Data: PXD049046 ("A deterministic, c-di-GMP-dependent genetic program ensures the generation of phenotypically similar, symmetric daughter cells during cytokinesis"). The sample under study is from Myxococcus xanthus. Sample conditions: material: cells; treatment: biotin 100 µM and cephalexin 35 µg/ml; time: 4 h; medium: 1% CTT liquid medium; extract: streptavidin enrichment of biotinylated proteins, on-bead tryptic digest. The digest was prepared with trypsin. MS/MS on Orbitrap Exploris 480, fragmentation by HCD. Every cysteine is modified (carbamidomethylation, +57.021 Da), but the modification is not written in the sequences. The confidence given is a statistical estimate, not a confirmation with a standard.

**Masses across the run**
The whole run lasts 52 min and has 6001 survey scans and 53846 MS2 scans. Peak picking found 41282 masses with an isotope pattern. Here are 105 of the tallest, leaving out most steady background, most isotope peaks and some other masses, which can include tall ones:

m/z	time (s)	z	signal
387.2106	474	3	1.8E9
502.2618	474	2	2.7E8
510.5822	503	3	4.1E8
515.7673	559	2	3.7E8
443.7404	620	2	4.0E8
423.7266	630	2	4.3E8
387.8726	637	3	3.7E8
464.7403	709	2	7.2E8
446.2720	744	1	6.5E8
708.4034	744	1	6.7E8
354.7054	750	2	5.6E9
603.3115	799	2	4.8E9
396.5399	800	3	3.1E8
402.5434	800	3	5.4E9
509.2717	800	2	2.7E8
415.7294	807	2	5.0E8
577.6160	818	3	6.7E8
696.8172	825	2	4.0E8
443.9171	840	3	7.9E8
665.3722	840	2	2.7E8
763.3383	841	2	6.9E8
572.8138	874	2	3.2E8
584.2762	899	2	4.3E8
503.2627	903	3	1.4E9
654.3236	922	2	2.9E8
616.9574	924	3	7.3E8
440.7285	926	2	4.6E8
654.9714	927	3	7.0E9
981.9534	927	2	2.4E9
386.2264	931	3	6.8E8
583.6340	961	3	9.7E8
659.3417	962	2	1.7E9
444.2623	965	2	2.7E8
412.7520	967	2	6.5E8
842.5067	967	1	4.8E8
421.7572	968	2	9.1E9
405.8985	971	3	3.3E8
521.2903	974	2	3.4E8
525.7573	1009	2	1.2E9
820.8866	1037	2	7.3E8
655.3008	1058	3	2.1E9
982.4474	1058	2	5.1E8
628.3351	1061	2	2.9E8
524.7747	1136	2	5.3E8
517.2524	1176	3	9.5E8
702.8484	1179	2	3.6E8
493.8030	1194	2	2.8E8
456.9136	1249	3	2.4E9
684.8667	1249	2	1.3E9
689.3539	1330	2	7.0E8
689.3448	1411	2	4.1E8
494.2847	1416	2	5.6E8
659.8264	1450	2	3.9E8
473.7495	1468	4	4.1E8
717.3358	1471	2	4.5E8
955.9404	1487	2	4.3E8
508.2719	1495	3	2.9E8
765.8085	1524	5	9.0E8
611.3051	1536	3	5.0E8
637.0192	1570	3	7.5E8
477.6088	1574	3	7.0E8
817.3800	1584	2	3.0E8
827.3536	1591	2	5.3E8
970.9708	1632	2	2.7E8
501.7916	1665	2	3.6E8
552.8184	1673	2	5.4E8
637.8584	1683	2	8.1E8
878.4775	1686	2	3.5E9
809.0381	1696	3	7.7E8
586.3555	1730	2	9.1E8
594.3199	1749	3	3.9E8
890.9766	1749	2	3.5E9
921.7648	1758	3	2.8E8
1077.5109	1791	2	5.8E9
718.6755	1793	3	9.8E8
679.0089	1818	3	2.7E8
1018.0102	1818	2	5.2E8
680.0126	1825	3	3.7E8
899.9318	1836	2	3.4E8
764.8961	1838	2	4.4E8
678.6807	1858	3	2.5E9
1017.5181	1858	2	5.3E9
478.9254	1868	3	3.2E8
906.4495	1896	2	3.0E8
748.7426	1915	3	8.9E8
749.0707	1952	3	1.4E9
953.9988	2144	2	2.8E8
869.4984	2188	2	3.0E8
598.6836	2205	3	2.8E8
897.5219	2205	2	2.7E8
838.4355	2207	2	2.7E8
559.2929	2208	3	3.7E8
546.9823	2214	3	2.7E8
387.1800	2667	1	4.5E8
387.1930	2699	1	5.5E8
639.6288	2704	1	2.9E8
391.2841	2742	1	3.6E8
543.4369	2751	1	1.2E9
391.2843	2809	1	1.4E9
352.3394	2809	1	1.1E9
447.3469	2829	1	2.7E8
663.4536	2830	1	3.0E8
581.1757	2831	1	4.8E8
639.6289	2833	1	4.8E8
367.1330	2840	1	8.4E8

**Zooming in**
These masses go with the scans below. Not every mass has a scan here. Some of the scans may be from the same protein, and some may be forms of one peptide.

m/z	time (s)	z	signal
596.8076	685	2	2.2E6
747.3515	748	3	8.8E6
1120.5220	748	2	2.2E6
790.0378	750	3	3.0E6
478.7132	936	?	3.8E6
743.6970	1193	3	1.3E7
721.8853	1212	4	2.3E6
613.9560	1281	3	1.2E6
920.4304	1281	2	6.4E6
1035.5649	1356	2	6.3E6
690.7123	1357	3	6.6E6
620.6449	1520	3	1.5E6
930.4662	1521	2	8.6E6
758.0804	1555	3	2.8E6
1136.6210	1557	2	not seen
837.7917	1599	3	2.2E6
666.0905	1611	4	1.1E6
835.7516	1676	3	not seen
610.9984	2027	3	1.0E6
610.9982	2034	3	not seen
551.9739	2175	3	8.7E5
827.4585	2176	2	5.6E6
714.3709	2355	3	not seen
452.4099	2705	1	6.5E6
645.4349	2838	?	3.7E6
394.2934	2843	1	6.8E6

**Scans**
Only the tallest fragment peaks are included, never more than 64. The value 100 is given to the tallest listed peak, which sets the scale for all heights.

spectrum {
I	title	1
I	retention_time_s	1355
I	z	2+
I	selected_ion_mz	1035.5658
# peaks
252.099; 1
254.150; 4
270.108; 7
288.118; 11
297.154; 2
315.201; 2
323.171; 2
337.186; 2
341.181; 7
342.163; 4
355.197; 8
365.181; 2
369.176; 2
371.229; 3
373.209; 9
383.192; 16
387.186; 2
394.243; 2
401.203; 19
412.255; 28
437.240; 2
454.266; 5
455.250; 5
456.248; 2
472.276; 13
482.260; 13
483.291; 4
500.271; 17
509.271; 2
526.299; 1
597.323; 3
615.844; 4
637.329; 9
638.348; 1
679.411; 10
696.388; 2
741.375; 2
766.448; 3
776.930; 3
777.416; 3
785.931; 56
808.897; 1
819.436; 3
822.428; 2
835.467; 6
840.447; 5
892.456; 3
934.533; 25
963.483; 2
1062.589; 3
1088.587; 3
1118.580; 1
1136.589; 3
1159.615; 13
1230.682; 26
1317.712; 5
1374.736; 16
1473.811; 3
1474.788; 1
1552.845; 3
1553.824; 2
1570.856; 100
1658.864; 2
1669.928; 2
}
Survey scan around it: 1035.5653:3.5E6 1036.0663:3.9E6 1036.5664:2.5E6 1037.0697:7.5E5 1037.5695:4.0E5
Identified fragments:
| m/z | ion |
|---|---|
| 254.15 | int PVG |
| 270.11 | b3-H2O |
| 288.12 | b3 |
| 297.15 | int PAQ |
| 315.20 | y3 |
| 337.19 | int APPA |
| 341.18 | int PVGS |
| 355.20 | int ASPV |
| 371.23 | int GTLV |
| 373.21 | a4 |
| 383.19 | b4-H2O |
| 394.24 | y4-H2O |
| 401.20 | b4 |
| 412.26 | y4 |
| 472.28 | a5 |
| 482.26 | b5-H2O |
| 483.29 | y5 |
| 500.27 | b5 |
| 509.27 | int PVGSPA |
| 597.32 | b6 |
| 615.84 | y13(2+) |
| 679.41 | y7 |
| 696.39 | b7 |
| 766.45 | y8 |
| 776.93 | y17-H2O(2+) |
| 777.42 | y17-NH3(2+) |
| 785.93 | y17(2+) |
| 822.43 | b9-H2O |
| 835.47 | y18(2+) |
| 840.45 | b9 |
| 934.53 | y10 |
| 1062.59 | y11 |
| 1118.58 | b12-H2O |
| 1136.59 | b12 |
| 1230.68 | y13 |
| 1317.71 | y14 |
| 1374.74 | y15 |
| 1473.81 | y16 |
| 1552.85 | y17-H2O |
| 1553.82 | y17-NH3 |
| 1570.86 | y17 |
| 1658.86 | b18 |
| 1669.93 | y18 |
Likeliest peptide: EGTLVPVGSPAQPASPVAPPAK
Conf.: confident

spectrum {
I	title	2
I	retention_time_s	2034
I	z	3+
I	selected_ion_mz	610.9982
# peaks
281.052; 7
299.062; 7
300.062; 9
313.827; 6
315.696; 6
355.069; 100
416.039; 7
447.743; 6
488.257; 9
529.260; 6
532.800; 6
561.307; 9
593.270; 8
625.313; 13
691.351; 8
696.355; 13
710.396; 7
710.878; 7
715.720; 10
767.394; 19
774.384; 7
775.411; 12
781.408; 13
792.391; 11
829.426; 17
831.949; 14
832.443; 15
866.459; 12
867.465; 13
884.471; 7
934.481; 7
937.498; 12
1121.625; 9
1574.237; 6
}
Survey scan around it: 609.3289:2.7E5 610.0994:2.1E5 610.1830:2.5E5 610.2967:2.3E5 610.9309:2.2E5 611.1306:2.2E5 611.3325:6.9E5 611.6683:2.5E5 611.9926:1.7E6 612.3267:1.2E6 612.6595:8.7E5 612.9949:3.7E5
Identified fragments:
| m/z | ion |
|---|---|
| 488.26 | y4 |
| 561.31 | y11(2+) |
| 625.31 | y5 |
| 696.36 | y6 |
| 710.88 | y14(2+) |
| 767.39 | y7 |
| 775.41 | y15(2+) |
| 781.41 | b8 |
| 831.95 | y16(2+) |
| 866.46 | y8 |
| 867.47 | y17(2+) |
| 937.50 | y9 |
| 1121.63 | y11 |
Likeliest peptide: PALEDAIALAVAAHQGQR
Conf.: confident

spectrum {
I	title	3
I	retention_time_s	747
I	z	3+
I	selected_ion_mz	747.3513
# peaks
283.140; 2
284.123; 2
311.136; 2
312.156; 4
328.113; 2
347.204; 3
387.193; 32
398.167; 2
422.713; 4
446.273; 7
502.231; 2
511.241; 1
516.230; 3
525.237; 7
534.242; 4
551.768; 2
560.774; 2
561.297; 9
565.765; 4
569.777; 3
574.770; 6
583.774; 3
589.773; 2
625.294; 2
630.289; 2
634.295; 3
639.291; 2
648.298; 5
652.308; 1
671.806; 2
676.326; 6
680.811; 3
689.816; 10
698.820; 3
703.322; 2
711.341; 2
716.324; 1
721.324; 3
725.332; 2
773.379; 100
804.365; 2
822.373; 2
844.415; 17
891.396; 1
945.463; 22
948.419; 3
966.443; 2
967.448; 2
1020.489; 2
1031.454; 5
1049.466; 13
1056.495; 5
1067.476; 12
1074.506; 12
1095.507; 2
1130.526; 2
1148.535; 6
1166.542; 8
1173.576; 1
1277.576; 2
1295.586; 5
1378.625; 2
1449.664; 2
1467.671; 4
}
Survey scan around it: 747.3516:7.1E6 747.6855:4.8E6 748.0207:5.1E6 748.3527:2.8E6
Identified fragments:
| m/z | ion |
|---|---|
| 284.12 | int APD |
| 311.14 | b4-H2O |
| 328.11 | int PDD |
| 347.20 | y3 |
| 387.19 | y7(2+) |
| 398.17 | b5-H2O |
| 422.71 | y8(2+) |
| 446.27 | y4 |
| 525.24 | b12-H2O(2+) |
| 534.24 | b12(2+) |
| 561.30 | y5 |
| 574.77 | b13-H2O(2+) |
| 583.77 | b13(2+) |
| 639.29 | b14-H2O(2+) |
| 648.30 | b14(2+) |
| 676.33 | y6 |
| 689.82 | b15-H2O(2+) |
| 698.82 | b15(2+) |
| 703.32 | b8-H2O |
| 721.32 | b8 |
| 725.33 | b16-H2O(2+) |
| 773.38 | y7 |
| 804.37 | b9-H2O |
| 822.37 | b9 |
| 844.42 | y8 |
| 891.40 | b10-H2O |
| 945.46 | y9 |
| 948.42 | b11-H2O |
| 1020.49 | y21(2+) |
| 1049.47 | b12-H2O |
| 1056.50 | y10-H2O |
| 1067.48 | b12 |
| 1074.51 | y10 |
| 1148.54 | b13-H2O |
| 1166.54 | b13 |
| 1173.58 | y11 |
| 1277.58 | b14-H2O |
| 1295.59 | b14 |
| 1378.63 | b15-H2O |
| 1449.66 | b16-H2O |
| 1467.67 | b16 |
Likeliest peptide: EAGASPHATSGTVETAPDDVATR
Conf.: confident

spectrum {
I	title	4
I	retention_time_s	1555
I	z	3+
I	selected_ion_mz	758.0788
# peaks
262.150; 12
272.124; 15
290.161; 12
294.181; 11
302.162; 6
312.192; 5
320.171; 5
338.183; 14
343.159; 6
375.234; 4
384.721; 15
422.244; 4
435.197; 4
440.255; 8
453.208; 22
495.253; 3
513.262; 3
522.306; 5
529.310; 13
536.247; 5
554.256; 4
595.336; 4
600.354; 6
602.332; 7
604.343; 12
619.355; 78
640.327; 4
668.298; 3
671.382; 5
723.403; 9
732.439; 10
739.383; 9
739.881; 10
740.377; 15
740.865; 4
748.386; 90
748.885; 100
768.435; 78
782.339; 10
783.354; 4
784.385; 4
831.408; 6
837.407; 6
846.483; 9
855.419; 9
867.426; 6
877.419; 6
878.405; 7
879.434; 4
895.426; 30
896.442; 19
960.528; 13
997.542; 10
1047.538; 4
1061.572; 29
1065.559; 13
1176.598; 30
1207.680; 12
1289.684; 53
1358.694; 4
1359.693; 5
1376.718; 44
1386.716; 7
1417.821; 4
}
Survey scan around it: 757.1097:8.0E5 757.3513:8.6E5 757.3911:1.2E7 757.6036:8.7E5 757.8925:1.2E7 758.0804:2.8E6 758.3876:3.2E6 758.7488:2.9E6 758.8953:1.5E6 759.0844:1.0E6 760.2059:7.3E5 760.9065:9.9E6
Identified fragments:
| m/z | ion |
|---|---|
| 272.12 | b3 |
| 294.18 | int PLT-H2O |
| 312.19 | int PLT |
| 343.16 | b4 |
| 384.72 | y8(2+) |
| 529.31 | y5 |
| 595.34 | y12-H2O(2+) |
| 604.34 | y12(2+) |
| 640.33 | b7 |
| 671.38 | y7 |
| 768.44 | y8 |
| 784.39 | b9 |
| 837.41 | b10-H2O |
| 855.42 | b10 |
| 997.54 | y10 |
| 1047.54 | b12-H2O |
| 1065.56 | b12 |
| 1207.68 | y12 |
| 1417.82 | y14 |
Likeliest peptide: AEAAPVTGSAPIPLTQPAAPSGLR
Conf.: confident

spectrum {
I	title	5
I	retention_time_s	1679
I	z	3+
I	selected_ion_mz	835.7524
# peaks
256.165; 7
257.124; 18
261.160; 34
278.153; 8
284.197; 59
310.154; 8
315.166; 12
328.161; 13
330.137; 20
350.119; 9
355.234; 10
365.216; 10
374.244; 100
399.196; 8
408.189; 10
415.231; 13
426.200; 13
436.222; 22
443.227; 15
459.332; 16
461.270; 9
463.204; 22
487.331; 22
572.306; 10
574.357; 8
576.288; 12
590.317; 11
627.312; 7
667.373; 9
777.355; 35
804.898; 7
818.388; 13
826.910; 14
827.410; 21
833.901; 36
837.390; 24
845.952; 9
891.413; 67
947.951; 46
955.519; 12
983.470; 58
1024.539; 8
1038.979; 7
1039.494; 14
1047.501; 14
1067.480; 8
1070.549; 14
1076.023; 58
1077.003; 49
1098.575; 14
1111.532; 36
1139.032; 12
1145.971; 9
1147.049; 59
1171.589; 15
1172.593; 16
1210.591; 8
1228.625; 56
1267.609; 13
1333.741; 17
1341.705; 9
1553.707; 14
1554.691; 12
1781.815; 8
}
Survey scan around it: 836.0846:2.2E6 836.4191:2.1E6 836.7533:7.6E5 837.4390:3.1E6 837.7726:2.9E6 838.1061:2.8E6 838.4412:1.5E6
Identified fragments:
| m/z | ion |
|---|---|
| 256.17 | int LAA |
| 257.12 | int AGQ |
| 278.15 | y2 |
| 284.20 | b3 |
| 328.16 | int AAGQ |
| 355.23 | b4 |
| 436.22 | y4 |
| 777.36 | y14(2+) |
| 833.90 | y15(2+) |
| 891.41 | y16(2+) |
| 947.95 | y17(2+) |
| 983.47 | y18(2+) |
| 1038.98 | y19-NH3(2+) |
| 1047.50 | y19(2+) |
| 1076.02 | y20(2+) |
| 1111.53 | y21(2+) |
| 1147.05 | y22(2+) |
| 1267.61 | y11 |
| 1553.71 | y14 |
| 1781.82 | y16 |
Likeliest peptide: VLAAGQAIDIGNDFNEGRLDSAMK
Conf.: confident

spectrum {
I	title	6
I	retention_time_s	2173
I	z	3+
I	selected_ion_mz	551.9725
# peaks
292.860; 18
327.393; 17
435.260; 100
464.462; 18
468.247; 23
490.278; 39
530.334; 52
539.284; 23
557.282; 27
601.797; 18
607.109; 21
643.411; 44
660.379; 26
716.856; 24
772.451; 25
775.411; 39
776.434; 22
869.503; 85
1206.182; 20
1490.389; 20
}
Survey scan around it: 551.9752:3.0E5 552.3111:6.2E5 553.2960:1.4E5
Identified fragments:
| m/z | ion |
|---|---|
| 435.26 | y9(2+) |
| 468.25 | b5-H2O |
| 530.33 | y6 |
| 539.28 | b6-H2O |
| 557.28 | b6 |
| 643.41 | y7 |
| 772.45 | y8 |
| 775.41 | y16-NH3(2+) |
| 869.50 | y9 |
Likeliest peptide: SLGLDAVEPELAALAGK
Conf.: fairly confident

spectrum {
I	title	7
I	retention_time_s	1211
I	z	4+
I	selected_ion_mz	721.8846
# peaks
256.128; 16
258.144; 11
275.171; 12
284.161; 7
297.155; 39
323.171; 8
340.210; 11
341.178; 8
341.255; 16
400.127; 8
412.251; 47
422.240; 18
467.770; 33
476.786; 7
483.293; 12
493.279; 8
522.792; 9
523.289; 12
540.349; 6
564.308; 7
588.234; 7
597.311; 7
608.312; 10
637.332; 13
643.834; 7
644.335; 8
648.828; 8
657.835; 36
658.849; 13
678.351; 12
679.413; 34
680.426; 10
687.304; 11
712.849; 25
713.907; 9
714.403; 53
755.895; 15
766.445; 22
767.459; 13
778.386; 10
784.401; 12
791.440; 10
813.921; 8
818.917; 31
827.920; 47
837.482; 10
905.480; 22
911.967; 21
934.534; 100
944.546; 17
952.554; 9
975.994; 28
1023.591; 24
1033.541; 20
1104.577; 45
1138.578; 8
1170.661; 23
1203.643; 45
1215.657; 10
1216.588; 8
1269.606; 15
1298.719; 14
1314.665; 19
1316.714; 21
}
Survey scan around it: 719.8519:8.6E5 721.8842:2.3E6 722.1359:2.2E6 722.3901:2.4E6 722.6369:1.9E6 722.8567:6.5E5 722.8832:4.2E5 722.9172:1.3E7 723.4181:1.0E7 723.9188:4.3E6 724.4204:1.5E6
Compared with scan 1, this peptide measures about 814.39 Da heavier. The peaks in common include that scan's y4, y5, y7, y8 and y10. Moved by the same mass: scan 1's b5 to 1314.67 (b13 here).
Identified fragments:
| m/z | ion |
|---|---|
| 256.13 | int SPA |
| 258.14 | int KE |
| 284.16 | int SPV |
| 297.16 | int PAQ |
| 340.21 | y7(2+) |
| 412.25 | y4 |
| 467.77 | y10(2+) |
| 483.29 | y5 |
| 522.79 | y11-H2O(2+) |
| 523.29 | y11-NH3(2+) |
| 588.23 | b6 |
| 648.83 | b13-H2O(2+) |
| 657.84 | b13(2+) |
| 679.41 | y7 |
| 687.30 | b7 |
| 755.90 | b15(2+) |
| 766.45 | y8 |
| 784.40 | b16(2+) |
| 818.92 | b17-H2O(2+) |
| 827.92 | b17(2+) |
| 837.48 | y9 |
| 911.97 | b19(2+) |
| 934.53 | y10 |
| 975.99 | b20(2+) |
| 1314.67 | b13 |
Likeliest peptide: GGSRDDVKEGTLVPVGSPAQPASPVAPPAK
Conf.: fairly confident

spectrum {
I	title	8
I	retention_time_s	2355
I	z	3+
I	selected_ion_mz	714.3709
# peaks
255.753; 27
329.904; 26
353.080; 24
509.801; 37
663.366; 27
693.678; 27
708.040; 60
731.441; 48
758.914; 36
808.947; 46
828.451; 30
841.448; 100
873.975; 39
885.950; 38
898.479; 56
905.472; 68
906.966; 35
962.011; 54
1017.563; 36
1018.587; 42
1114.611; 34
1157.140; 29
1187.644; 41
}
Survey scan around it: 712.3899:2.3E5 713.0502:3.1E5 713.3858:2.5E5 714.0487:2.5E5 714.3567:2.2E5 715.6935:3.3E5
Identified fragments: -
Likeliest peptide: unidentified

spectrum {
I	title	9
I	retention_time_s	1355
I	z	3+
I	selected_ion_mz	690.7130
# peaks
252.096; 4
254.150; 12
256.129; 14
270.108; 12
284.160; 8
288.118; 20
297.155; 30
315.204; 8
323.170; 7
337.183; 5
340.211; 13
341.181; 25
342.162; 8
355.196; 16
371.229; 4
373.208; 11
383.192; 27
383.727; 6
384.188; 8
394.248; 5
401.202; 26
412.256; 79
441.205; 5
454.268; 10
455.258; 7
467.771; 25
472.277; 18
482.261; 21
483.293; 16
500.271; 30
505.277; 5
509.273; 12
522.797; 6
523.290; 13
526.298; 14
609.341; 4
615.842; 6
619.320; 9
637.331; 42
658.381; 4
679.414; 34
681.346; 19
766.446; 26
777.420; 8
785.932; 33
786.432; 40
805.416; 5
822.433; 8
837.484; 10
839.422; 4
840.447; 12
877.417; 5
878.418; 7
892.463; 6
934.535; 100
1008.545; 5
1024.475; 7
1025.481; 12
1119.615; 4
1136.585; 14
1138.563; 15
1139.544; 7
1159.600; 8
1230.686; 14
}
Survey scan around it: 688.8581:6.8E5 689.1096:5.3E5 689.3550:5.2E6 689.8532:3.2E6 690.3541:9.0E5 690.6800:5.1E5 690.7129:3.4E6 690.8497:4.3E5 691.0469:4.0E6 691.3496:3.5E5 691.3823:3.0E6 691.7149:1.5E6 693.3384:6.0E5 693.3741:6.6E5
The same neutral mass as scan 1, in a different charge state and at about the same time. Recurring here: that scan's y4, y5, y7, y8, y10, y13, y13(2+) and y17(2+).
Identified fragments:
| m/z | ion |
|---|---|
| 254.15 | int PVG |
| 256.13 | int SPA |
| 270.11 | b3-H2O |
| 284.16 | int SPV |
| 288.12 | b3 |
| 297.16 | int PAQ |
| 315.20 | y3 |
| 340.21 | y7(2+) |
| 341.18 | int PVGS |
| 355.20 | int ASPV |
| 371.23 | int GTLV |
| 373.21 | a4 |
| 383.19 | b4-H2O |
| 383.73 | y8(2+) |
| 384.19 | int SPAQ |
| 394.25 | y4-H2O |
| 401.20 | b4 |
| 412.26 | y4 |
| 467.77 | y10(2+) |
| 472.28 | a5 |
| 482.26 | b5-H2O |
| 483.29 | y5 |
| 500.27 | b5 |
| 509.27 | int PVGSPA |
| 522.80 | y11-H2O(2+) |
| 523.29 | y11-NH3(2+) |
| 615.84 | y13(2+) |
| 679.41 | y7 |
| 766.45 | y8 |
| 777.42 | y17-NH3(2+) |
| 785.93 | y17(2+) |
| 786.43 | y17(2+) 13C |
| 822.43 | b9-H2O |
| 837.48 | y9 |
| 840.45 | b9 |
| 934.54 | y10 |
| 1008.55 | b11 |
| 1136.59 | b12 |
| 1230.69 | y13 |
Likeliest peptide: EGTLVPVGSPAQPASPVAPPAK
Conf.: confident

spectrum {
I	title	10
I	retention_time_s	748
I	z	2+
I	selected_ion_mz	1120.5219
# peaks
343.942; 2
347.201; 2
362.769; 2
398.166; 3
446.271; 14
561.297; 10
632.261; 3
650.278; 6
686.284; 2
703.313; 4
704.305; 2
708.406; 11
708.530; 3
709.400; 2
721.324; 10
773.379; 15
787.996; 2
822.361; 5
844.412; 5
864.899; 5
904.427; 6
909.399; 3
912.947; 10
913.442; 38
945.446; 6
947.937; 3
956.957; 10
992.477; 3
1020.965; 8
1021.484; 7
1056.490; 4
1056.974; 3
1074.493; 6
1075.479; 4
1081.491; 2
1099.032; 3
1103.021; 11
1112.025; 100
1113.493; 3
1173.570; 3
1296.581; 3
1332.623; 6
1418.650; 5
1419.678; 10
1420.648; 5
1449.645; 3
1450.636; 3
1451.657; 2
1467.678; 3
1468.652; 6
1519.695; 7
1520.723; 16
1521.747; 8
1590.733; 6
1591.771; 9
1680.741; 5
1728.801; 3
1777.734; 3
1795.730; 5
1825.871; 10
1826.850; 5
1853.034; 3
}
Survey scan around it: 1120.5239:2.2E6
The same neutral mass as scan 3, in a different charge state and at about the same time. Recurring here: that scan's y3, y4, y5, y7, y8, y9, y10 and y11.
Identified fragments:
| m/z | ion |
|---|---|
| 347.20 | y3 |
| 398.17 | b5-H2O |
| 446.27 | y4 |
| 561.30 | y5 |
| 650.28 | b7 |
| 703.31 | b8-H2O |
| 721.32 | b8 |
| 773.38 | y7 |
| 822.36 | b9 |
| 844.41 | y8 |
| 904.43 | y18-NH3(2+) |
| 909.40 | b10 |
| 912.95 | y18(2+) |
| 945.45 | y9 |
| 947.94 | y19-NH3(2+) |
| 1056.49 | y10-H2O |
| 1074.49 | y10 |
| 1112.03 | p-NH3(2+) |
| 1173.57 | y11 |
| 1418.65 | y14 |
| 1449.65 | b16-H2O |
| 1450.64 | b16-H2O 13C |
| 1467.68 | b16 |
| 1519.70 | y15 |
| 1590.73 | y16 |
Likeliest peptide: EAGASPHATSGTVETAPDDVATR
Conf.: confident

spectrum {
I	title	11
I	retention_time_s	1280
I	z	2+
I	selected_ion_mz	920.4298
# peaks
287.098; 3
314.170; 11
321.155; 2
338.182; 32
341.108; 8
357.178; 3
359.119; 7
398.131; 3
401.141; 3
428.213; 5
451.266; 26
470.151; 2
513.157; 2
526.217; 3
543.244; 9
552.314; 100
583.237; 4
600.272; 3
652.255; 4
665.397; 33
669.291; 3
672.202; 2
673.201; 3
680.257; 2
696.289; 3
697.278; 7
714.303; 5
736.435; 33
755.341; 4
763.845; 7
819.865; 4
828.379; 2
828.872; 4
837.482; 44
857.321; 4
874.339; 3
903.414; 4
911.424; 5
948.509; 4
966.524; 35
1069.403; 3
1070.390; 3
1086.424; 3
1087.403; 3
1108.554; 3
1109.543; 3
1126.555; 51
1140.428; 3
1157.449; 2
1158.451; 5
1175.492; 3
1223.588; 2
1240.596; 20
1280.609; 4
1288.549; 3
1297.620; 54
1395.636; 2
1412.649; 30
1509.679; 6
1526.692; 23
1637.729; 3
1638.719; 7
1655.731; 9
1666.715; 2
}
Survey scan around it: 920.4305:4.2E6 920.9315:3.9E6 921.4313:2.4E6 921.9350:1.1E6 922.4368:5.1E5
Identified fragments:
| m/z | ion |
|---|---|
| 287.10 | int NDG |
| 314.17 | b3 |
| 321.16 | y2-NH3 |
| 338.18 | y2 |
| 341.11 | int END-H2O |
| 357.18 | int LEN |
| 359.12 | int END |
| 401.14 | int NDGN |
| 428.21 | b4 |
| 451.27 | y3 |
| 526.22 | b5-NH3 |
| 543.24 | b5 |
| 552.31 | y4 |
| 583.24 | b6-NH3 |
| 665.40 | y5 |
| 696.29 | b7-H2O |
| 697.28 | b7-NH3 |
| 714.30 | b7 |
| 736.44 | y6 |
| 755.34 | y13-NH3(2+) |
| 763.85 | y13(2+) |
| 837.48 | y7 |
| 874.34 | b8 |
| 911.42 | p-H2O(2+) |
| 948.51 | y8-H2O |
| 966.52 | y8 |
| 1086.42 | b10-H2O |
| 1087.40 | b10-NH3 |
| 1108.55 | y9-H2O |
| 1126.56 | y9 |
| 1157.45 | b11-H2O |
| 1240.60 | y10 |
| 1288.55 | b12 |
| 1297.62 | y11 |
| 1412.65 | y12 |
| 1526.69 | y13 |
| 1637.73 | y14-H2O |
| 1638.72 | y14-NH3 |
| 1655.73 | y14 |
Likeliest peptide: ALENDGNCETAITLYR
Conf.: confident

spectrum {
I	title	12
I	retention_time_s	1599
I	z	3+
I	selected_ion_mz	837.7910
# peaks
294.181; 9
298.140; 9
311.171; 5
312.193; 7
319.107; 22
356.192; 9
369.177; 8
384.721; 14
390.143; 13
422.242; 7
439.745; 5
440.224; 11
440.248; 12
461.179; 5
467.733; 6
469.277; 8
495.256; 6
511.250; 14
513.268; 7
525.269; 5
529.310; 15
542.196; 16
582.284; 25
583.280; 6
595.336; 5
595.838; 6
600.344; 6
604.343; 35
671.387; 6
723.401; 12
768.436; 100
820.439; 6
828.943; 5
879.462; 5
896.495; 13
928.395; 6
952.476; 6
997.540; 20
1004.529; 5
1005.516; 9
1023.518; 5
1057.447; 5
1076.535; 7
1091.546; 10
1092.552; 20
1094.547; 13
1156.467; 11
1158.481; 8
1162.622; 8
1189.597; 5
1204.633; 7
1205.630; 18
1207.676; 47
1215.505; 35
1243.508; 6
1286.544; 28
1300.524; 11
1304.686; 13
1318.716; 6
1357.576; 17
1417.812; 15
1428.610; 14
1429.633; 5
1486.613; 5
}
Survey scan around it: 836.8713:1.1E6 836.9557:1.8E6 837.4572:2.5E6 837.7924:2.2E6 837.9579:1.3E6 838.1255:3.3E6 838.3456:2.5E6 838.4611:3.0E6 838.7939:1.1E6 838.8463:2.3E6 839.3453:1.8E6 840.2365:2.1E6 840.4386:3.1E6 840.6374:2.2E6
Compared with scan 4, the neutral mass is about 239.14 Da heavier. Recurring here: scan 4's y5, y7, y8, y8(2+), y10, y12, y12(2+) and y14. Shifted by that mass: scan 4's b3 to 511.25 (b6 here), b4 to 582.28 (b7 here), b7 to 879.46 (b10 here), b9 to 1023.52 (b12 here), b10 to 1094.55 (b13 here).
Identified fragments:
| m/z | ion |
|---|---|
| 294.18 | int PLT-H2O |
| 298.14 | int PAE |
| 311.17 | b4 |
| 312.19 | int PLT |
| 369.18 | int APAE |
| 384.72 | y8(2+) |
| 439.75 | y9-H2O(2+) |
| 440.25 | int PLTQ |
| 511.25 | b6 |
| 513.27 | int PVTGSA |
| 529.31 | y5 |
| 582.28 | b7 |
| 595.34 | y12-H2O(2+) |
| 595.84 | y12-NH3(2+) |
| 600.34 | y6 |
| 604.34 | y12(2+) |
| 671.39 | y7 |
| 768.44 | y8 |
| 879.46 | b10 |
| 896.50 | y9 |
| 997.54 | y10 |
| 1023.52 | b12 |
| 1076.54 | b13-H2O |
| 1094.55 | b13 |
| 1207.68 | y12 |
| 1304.69 | b15 |
| 1417.81 | y14 |
Likeliest peptide: AAPAEAAPVTGSAPIPLTQPAAPSGLR
Conf.: confident
Looks chimeric with: VGAQIISTADEVWKR, charge 2, m/z 836.95; its peaks: b4 356.19, b5 469.28, y9 1091.55, y10 1204.63

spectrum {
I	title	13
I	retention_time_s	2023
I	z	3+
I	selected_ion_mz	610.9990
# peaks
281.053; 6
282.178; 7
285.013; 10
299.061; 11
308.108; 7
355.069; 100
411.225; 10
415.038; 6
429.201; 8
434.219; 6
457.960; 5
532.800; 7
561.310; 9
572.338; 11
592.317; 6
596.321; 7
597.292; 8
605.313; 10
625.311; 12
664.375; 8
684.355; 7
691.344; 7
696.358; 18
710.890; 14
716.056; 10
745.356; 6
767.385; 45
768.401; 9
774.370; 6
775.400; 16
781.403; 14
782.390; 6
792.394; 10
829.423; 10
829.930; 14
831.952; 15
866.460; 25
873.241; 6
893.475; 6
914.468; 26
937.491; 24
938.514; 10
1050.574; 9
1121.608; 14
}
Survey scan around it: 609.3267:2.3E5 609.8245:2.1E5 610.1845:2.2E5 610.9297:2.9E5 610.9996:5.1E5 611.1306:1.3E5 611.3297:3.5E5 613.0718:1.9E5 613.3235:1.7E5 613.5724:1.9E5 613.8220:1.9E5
Same precursor as scan 2 and at about the same time. Shared peaks include scan 2's y7, y8, y9, y11, y11(2+), y14(2+), y15(2+) and y16(2+).
Identified fragments:
| m/z | ion |
|---|---|
| 282.18 | b3 |
| 411.23 | b4 |
| 561.31 | y11(2+) |
| 597.29 | b6 |
| 605.31 | p-NH3(3+) |
| 625.31 | y5 |
| 696.36 | y6 |
| 710.89 | y14(2+) |
| 767.39 | y7 |
| 775.40 | y15(2+) |
| 781.40 | b8 |
| 831.95 | y16(2+) |
| 866.46 | y8 |
| 937.49 | y9 |
| 1050.57 | y10 |
| 1121.61 | y11 |
Likeliest peptide: PALEDAIALAVAAHQGQR
Conf.: confident

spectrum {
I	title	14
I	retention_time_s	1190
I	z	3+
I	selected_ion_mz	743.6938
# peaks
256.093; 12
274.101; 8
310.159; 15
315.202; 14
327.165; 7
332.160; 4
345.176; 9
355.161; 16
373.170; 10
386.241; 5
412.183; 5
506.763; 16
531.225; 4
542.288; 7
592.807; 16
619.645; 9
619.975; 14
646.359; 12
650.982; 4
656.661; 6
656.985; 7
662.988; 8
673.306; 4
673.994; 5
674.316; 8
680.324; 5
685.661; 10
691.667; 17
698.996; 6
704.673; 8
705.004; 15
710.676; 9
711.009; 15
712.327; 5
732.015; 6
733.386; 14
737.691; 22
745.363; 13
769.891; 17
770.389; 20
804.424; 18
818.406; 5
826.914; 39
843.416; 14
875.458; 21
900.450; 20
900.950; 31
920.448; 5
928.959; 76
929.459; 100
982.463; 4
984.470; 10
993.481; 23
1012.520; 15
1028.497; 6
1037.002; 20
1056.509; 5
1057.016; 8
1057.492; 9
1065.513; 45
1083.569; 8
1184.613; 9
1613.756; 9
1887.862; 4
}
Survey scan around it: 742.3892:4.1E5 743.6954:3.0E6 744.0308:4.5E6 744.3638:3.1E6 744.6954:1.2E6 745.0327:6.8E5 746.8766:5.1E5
Identified fragments:
| m/z | ion |
|---|---|
| 315.20 | y3 |
| 327.17 | int AASP |
| 332.16 | int PYA |
| 345.18 | a4 |
| 355.16 | b4-H2O |
| 373.17 | b4 |
| 386.24 | y4 |
| 412.18 | b5-H2O |
| 506.76 | y10(2+) |
| 542.29 | y11(2+) |
| 592.81 | y12(2+) |
| 646.36 | y6 |
| 673.31 | b7-H2O |
| 691.67 | y18(3+) |
| 710.68 | y19(3+) |
| 711.01 | y19(3+) 13C |
| 733.39 | y7 |
| 737.69 | p-H2O(3+) |
| 769.89 | y13(2+) |
| 770.39 | y13(2+) 13C |
| 804.42 | y8 |
| 818.41 | y14-NH3(2+) |
| 826.91 | y14(2+) |
| 875.46 | y9 |
| 900.45 | y15(2+) |
| 900.95 | y15(2+) 13C |
| 920.45 | y16-NH3(2+) |
| 928.96 | y16(2+) |
| 929.46 | y16(2+) 13C |
| 984.47 | b18-H2O(2+) |
| 993.48 | b18(2+) |
| 1012.52 | y10 |
| 1028.50 | y18-NH3(2+) |
| 1037.00 | y18(2+) |
| 1056.51 | y19-H2O(2+) |
| 1057.02 | y19-H2O(2+) 13C |
| 1065.51 | y19(2+) |
| 1083.57 | y11 |
| 1184.61 | y12 |
Likeliest peptide: VGSEGFNK[+226.0776]TAHAASPYAAPK
Conf.: fairly confident

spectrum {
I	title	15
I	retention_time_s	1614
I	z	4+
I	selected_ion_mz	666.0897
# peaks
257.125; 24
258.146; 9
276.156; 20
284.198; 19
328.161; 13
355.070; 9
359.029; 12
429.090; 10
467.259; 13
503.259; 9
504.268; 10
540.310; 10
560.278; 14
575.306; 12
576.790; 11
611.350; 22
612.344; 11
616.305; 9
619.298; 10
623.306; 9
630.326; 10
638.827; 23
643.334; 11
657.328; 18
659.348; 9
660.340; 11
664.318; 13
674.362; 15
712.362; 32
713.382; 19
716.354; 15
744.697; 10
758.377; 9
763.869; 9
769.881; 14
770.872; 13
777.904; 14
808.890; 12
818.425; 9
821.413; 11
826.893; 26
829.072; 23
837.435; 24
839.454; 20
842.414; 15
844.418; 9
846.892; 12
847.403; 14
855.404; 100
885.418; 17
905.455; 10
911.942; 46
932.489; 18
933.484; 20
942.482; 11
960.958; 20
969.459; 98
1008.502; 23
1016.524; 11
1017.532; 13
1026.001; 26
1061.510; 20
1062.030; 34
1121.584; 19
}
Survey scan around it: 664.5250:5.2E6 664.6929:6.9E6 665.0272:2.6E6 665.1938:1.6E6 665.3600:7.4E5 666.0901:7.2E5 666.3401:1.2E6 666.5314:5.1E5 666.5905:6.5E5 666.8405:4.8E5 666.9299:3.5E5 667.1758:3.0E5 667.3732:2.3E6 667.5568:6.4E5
Relative to scan 5, the neutral mass is about 156.09 Da heavier. The peaks in common include scan 5's b3. Moved by the same mass, divided by the ion's charge: scan 5's y14(2+) to 855.40 (y15(2+) here), y15(2+) to 911.94 (y16(2+) here), y16(2+) to 969.46 (y17(2+) here), y17(2+) to 1026.00 (y18(2+) here), y18(2+) to 1061.51 (y19(2+) here).
Identified fragments:
| m/z | ion |
|---|---|
| 257.13 | int AGQ |
| 284.20 | b3 |
| 328.16 | int AAGQ |
| 540.31 | b6 |
| 575.31 | y5-NH3 |
| 611.35 | b7 |
| 638.83 | y11(2+) |
| 712.36 | y12(2+) |
| 769.88 | y13(2+) |
| 826.89 | y14(2+) |
| 839.45 | b9 |
| 846.89 | y15-NH3(2+) |
| 855.40 | y15(2+) |
| 911.94 | y16(2+) |
| 960.96 | y17-NH3(2+) |
| 969.46 | y17(2+) |
| 1016.52 | y9-NH3 |
| 1017.53 | y9-NH3 13C |
| 1026.00 | y18(2+) |
| 1061.51 | y19(2+) |
Likeliest peptide: VLAAGQAIDIGNDFNEGRLDSAMKR
Conf.: fairly confident

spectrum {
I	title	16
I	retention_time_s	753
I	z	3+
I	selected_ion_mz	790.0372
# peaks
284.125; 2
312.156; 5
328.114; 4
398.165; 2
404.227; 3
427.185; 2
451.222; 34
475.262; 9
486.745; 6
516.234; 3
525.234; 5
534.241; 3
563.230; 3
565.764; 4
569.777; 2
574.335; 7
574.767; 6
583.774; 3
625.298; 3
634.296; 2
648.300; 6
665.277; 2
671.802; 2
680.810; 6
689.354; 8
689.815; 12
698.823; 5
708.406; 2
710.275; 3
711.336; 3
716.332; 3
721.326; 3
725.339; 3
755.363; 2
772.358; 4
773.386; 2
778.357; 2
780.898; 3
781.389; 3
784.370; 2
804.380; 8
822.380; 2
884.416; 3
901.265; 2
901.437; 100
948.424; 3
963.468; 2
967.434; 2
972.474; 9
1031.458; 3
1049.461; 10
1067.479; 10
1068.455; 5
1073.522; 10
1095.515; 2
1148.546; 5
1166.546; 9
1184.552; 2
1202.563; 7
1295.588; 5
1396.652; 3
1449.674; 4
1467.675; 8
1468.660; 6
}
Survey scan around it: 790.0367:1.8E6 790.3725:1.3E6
Against scan 3, this peptide measures about 128.06 Da heavier. Recurring here: that scan's b12, b12(2+), b13, b13(2+), b14, b14(2+), b15(2+) and b16. Shifted by that mass: that scan's y3 to 475.26 (y4 here), y4 to 574.34 (y5 here), y5 to 689.35 (y6 here), y6 to 804.38 (y7 here), y7 to 901.44 (y8 here).
Identified fragments:
| m/z | ion |
|---|---|
| 284.13 | int APD |
| 328.11 | int PDD |
| 398.17 | b5-H2O |
| 404.23 | y3 |
| 427.19 | int PDDV |
| 451.22 | y8(2+) |
| 475.26 | y4 |
| 486.75 | y9(2+) |
| 525.23 | b12-H2O(2+) |
| 534.24 | b12(2+) |
| 574.34 | y5 |
| 574.77 | b13-H2O(2+) |
| 583.77 | b13(2+) |
| 648.30 | b14(2+) |
| 689.35 | y6 |
| 689.82 | b15-H2O(2+) |
| 698.82 | b15(2+) |
| 721.33 | b8 |
| 725.34 | b16-H2O(2+) |
| 784.37 | p-NH3(3+) |
| 804.38 | y7 |
| 822.38 | b9 |
| 884.42 | y8-NH3 |
| 901.44 | y8 |
| 948.42 | b11-H2O |
| 972.47 | y9 |
| 1049.46 | b12-H2O |
| 1067.48 | b12 |
| 1073.52 | y10 |
| 1148.55 | b13-H2O |
| 1166.55 | b13 |
| 1184.55 | y11-H2O |
| 1202.56 | y11 |
| 1295.59 | b14 |
| 1396.65 | b15 |
| 1449.67 | b16-H2O |
| 1467.68 | b16 |
Likeliest peptide: EAGASPHATSGTVETAPDDVATRQ
Conf.: confident

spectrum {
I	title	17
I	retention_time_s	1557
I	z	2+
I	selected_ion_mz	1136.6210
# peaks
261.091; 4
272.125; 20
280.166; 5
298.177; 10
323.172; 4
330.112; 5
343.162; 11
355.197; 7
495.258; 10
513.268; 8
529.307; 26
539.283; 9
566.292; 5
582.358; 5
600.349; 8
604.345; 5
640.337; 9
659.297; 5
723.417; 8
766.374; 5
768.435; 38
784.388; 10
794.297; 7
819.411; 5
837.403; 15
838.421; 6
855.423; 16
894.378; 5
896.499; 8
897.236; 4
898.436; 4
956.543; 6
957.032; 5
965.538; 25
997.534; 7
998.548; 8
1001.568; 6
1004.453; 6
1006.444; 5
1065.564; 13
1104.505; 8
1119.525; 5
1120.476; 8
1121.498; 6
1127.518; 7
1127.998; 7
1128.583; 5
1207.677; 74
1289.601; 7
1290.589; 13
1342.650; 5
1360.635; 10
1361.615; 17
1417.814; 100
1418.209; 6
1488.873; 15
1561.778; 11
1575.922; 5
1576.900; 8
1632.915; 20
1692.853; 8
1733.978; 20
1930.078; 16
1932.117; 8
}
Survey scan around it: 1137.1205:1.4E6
The same neutral mass as scan 4, at another charge and at about the same time. The peaks in common include that scan's b10, b12, y5, y8, y10, y12, y12(2+) and y14.
Identified fragments:
| m/z | ion |
|---|---|
| 272.13 | b3 |
| 280.17 | int PVT-H2O |
| 298.18 | int PVT |
| 343.16 | b4 |
| 355.20 | int PVTG |
| 513.27 | int PVTGSA |
| 529.31 | y5 |
| 539.28 | b6 |
| 600.35 | y6 |
| 604.35 | y12(2+) |
| 640.34 | b7 |
| 766.37 | b9-H2O |
| 768.44 | y8 |
| 784.39 | b9 |
| 837.40 | b10-H2O |
| 855.42 | b10 |
| 896.50 | y9 |
| 956.54 | y20-H2O(2+) |
| 957.03 | y20-NH3(2+) |
| 965.54 | y20(2+) |
| 997.53 | y10 |
| 1065.56 | b12 |
| 1207.68 | y12 |
| 1417.81 | y14 |
| 1488.87 | y15 |
| 1632.92 | y17 |
| 1733.98 | y18 |
| 1930.08 | y20 |
Likeliest peptide: AEAAPVTGSAPIPLTQPAAPSGLR
Conf.: confident

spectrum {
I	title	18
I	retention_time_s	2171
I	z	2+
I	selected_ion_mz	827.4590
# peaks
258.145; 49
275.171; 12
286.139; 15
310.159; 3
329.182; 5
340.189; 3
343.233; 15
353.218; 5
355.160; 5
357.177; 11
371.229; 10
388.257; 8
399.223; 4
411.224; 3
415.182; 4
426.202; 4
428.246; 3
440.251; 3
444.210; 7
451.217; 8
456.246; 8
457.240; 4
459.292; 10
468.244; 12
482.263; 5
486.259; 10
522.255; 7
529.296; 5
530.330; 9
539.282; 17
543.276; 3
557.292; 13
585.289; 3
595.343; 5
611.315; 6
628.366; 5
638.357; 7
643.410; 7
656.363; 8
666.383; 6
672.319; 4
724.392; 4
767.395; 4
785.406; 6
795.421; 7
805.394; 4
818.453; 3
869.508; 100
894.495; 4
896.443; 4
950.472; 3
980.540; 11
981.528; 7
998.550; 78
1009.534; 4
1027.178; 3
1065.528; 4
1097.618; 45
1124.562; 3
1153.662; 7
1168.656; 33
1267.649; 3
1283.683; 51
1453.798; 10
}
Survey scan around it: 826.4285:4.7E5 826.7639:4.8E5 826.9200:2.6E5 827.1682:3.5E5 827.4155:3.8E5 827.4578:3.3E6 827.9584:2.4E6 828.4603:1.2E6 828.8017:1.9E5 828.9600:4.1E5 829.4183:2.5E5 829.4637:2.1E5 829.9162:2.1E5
Same neutral mass as scan 6, at another charge and at about the same time. The peaks in common include scan 6's b6, y6, y7 and y9.
Identified fragments:
| m/z | ion |
|---|---|
| 258.15 | b3 |
| 275.17 | y3 |
| 286.14 | int GLD |
| 340.19 | int PEL |
| 343.23 | a4 |
| 353.22 | b4-H2O |
| 357.18 | int GLDA |
| 371.23 | b4 |
| 388.26 | y4 |
| 399.22 | int LGLD |
| 411.22 | int PELA |
| 415.18 | int DAVE |
| 459.29 | y5 |
| 468.24 | b5-H2O |
| 482.26 | int PELAA |
| 486.26 | b5 |
| 529.30 | a6 |
| 530.33 | y6 |
| 539.28 | b6-H2O |
| 557.29 | b6 |
| 595.34 | int PELAAL |
| 628.37 | a7 |
| 643.41 | y7 |
| 656.36 | b7 |
| 767.40 | b8-H2O |
| 785.41 | b8 |
| 818.45 | p-H2O(2+) |
| 869.51 | y9 |
| 980.54 | y10-H2O |
| 981.53 | y10-NH3 |
| 998.55 | y10 |
| 1097.62 | y11 |
| 1168.66 | y12 |
| 1283.68 | y13 |
| 1453.80 | y15 |
Likeliest peptide: SLGLDAVEPELAALAGK
Conf.: confident

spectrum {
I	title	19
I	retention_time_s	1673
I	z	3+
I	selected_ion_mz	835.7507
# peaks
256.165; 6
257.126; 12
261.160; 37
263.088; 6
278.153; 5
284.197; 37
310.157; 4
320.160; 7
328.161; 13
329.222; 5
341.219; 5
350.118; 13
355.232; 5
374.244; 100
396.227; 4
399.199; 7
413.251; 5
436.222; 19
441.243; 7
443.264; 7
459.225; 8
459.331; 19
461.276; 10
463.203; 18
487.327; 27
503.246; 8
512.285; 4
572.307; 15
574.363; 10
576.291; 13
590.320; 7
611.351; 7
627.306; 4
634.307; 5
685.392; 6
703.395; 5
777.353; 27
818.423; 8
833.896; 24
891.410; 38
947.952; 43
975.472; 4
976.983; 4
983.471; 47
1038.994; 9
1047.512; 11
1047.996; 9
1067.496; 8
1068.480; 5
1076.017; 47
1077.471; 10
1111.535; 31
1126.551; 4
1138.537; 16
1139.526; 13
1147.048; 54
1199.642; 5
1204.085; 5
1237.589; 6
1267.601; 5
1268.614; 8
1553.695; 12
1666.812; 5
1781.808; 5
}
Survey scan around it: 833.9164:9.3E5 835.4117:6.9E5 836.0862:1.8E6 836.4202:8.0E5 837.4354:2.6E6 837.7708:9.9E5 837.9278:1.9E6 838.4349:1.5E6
The same precursor as scan 5 and at about the same time. Recurring here: scan 5's y15(2+), y16, y16(2+), y17(2+), y18(2+), y20(2+), y21(2+) and y22(2+).
Identified fragments:
| m/z | ion |
|---|---|
| 256.17 | int LAA |
| 257.13 | int AGQ |
| 278.15 | y2 |
| 284.20 | b3 |
| 328.16 | int AAGQ |
| 355.23 | b4 |
| 436.22 | y4 |
| 611.35 | b7 |
| 634.31 | y11(2+) |
| 777.35 | y14(2+) |
| 833.90 | y15(2+) |
| 891.41 | y16(2+) |
| 947.95 | y17(2+) |
| 983.47 | y18(2+) |
| 1038.99 | y19-NH3(2+) |
| 1067.50 | y20-NH3(2+) |
| 1076.02 | y20(2+) |
| 1111.54 | y21(2+) |
| 1138.54 | y22-NH3(2+) |
| 1147.05 | y22(2+) |
| 1267.60 | y11 |
| 1268.61 | y11 13C |
| 1553.70 | y14 |
| 1781.81 | y16 |
Likeliest peptide: VLAAGQAIDIGNDFNEGRLDSAMK
Conf.: confident

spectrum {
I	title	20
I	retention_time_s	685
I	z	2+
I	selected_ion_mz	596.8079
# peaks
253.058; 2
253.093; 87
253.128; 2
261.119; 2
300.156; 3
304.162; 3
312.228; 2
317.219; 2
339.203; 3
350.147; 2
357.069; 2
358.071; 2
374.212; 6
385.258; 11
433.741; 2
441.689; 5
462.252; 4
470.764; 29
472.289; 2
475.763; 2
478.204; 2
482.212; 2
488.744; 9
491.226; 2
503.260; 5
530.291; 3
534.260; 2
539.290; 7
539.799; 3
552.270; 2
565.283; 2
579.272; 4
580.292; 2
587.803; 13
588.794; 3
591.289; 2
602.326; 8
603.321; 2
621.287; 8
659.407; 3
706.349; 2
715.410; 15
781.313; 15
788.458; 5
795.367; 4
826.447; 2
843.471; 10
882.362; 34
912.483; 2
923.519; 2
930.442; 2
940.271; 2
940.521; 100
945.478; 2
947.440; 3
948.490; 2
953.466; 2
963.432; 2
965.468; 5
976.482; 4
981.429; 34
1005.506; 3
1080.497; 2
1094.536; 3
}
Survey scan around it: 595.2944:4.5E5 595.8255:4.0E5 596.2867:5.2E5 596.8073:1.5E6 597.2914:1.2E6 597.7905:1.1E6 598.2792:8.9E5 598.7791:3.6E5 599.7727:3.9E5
Identified fragments:
| m/z | ion |
|---|---|
| 253.09 | b2 |
| 300.16 | int VEA |
| 339.20 | int PQL |
| 350.15 | b3 |
| 374.21 | y3 |
| 462.25 | y8-NH3(2+) |
| 470.76 | y8(2+) |
| 478.20 | b4 |
| 503.26 | y4 |
| 530.29 | y9-H2O(2+) |
| 539.29 | y9(2+) |
| 587.80 | p-H2O(2+) |
| 591.29 | b5 |
| 602.33 | y5 |
| 715.41 | y6 |
| 826.45 | y7-NH3 |
| 843.47 | y7 |
| 940.52 | y8 |
Likeliest peptide: DHPQLVEAQR
Conf.: confident
Looks chimeric with: VLVTCSTEER, charge 2, m/z 597.30; its peaks: y2 304.16, b3 312.23, y5 621.29, y6 781.31, y7 882.36, y8 981.43

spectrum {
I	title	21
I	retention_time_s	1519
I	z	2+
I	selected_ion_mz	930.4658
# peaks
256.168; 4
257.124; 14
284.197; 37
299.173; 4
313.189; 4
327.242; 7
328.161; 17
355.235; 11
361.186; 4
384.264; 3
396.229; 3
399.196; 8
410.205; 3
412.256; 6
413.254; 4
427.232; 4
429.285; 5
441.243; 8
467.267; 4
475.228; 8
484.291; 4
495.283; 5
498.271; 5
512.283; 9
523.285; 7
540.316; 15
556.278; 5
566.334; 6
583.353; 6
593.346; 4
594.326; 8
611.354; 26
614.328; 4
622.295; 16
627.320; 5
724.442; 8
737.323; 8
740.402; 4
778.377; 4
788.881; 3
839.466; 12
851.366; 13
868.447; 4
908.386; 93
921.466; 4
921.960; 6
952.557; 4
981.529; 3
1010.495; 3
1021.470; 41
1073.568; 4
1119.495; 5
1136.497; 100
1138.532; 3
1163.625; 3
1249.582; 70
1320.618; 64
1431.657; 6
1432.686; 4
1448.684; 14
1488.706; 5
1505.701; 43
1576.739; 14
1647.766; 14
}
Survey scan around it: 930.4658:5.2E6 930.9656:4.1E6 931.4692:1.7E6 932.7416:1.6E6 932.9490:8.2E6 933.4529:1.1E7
Against scan 19, this peptide measures about 645.31 Da lighter. Recurring here: that scan's b3, b4 and b7. Moved by the same mass, divided by the ion's charge: that scan's y11 to 622.30 (y5 here), y14 to 908.39 (y8 here), y16 to 1136.50 (y10 here), y21(2+) to 788.88 (y15(2+) here).
Identified fragments:
| m/z | ion |
|---|---|
| 256.17 | int LAA |
| 257.12 | int AGQ |
| 284.20 | b3 |
| 313.19 | int QAI |
| 327.24 | a4 |
| 328.16 | int AAGQ |
| 355.24 | b4 |
| 361.19 | y3 |
| 384.26 | a5 |
| 412.26 | b5 |
| 475.23 | y4 |
| 523.29 | b6-NH3 |
| 540.32 | b6 |
| 583.35 | a7 |
| 593.35 | b7-H2O |
| 594.33 | b7-NH3 |
| 611.35 | b7 |
| 622.30 | y5 |
| 724.44 | b8 |
| 737.32 | y6 |
| 788.88 | y15(2+) |
| 839.47 | b9 |
| 851.37 | y7 |
| 908.39 | y8 |
| 921.47 | p-H2O(2+) |
| 921.96 | p-NH3(2+) |
| 952.56 | b10 |
| 1021.47 | y9 |
| 1136.50 | y10 |
| 1249.58 | y11 |
| 1320.62 | y12 |
| 1431.66 | y13-NH3 |
| 1448.68 | y13 |
| 1505.70 | y14 |
| 1576.74 | y15 |
| 1647.77 | y16 |
Likeliest peptide: VLAAGQAIDIGNDFNEGR
Conf.: confident

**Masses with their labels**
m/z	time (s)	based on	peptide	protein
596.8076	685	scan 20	DHPQLVEAQR	pkn1
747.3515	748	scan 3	EAGASPHATSGTVETAPDDVATR	pkn1
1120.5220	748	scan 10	EAGASPHATSGTVETAPDDVATR	pkn1
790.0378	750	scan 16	EAGASPHATSGTVETAPDDVATRQ	pkn1
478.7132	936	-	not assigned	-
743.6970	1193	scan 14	VGSEGFNK[+226.0776]TAHAASPYAAPK	pkn1
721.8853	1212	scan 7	GGSRDDVKEGTLVPVGSPAQPASPVAPPAK	pkn1
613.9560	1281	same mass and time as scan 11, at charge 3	ALENDGNCETAITLYR	pkn1
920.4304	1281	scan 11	ALENDGNCETAITLYR	pkn1
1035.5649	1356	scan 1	EGTLVPVGSPAQPASPVAPPAK	pkn1
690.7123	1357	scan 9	EGTLVPVGSPAQPASPVAPPAK	pkn1
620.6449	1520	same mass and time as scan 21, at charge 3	VLAAGQAIDIGNDFNEGR	pkn1
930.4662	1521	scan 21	VLAAGQAIDIGNDFNEGR	pkn1
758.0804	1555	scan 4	AEAAPVTGSAPIPLTQPAAPSGLR	pkn1
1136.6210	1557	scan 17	AEAAPVTGSAPIPLTQPAAPSGLR	pkn1
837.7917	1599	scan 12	AAPAEAAPVTGSAPIPLTQPAAPSGLR	pkn1
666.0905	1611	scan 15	VLAAGQAIDIGNDFNEGRLDSAMKR	pkn1
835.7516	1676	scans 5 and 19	VLAAGQAIDIGNDFNEGRLDSAMK	pkn1
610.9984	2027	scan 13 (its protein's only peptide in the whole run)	PALEDAIALAVAAHQGQR	GTP pyrophosphokinase (Q1DCK2) (rests on one peptide)
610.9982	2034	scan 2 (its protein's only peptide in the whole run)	PALEDAIALAVAAHQGQR	GTP pyrophosphokinase (Q1DCK2) (rests on one peptide)
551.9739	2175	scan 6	SLGLDAVEPELAALAGK	pkn1
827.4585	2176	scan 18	SLGLDAVEPELAALAGK	pkn1
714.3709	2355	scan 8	not assigned	-
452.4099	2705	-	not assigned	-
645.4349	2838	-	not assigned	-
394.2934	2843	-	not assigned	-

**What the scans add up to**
- Scans 1, 3, 4, 5, 6, 7, 9, 10, 11, 12, 14, 15, 16, 17, 18, 19, 20 and 21: 13 peptides of non-specific serine/threonine protein kinase (pkn1, Q1D3L4). These scans cover residues 319-365, 393-446, 449-473, 479-495, 508-523 and 528-537 of its 552 residues.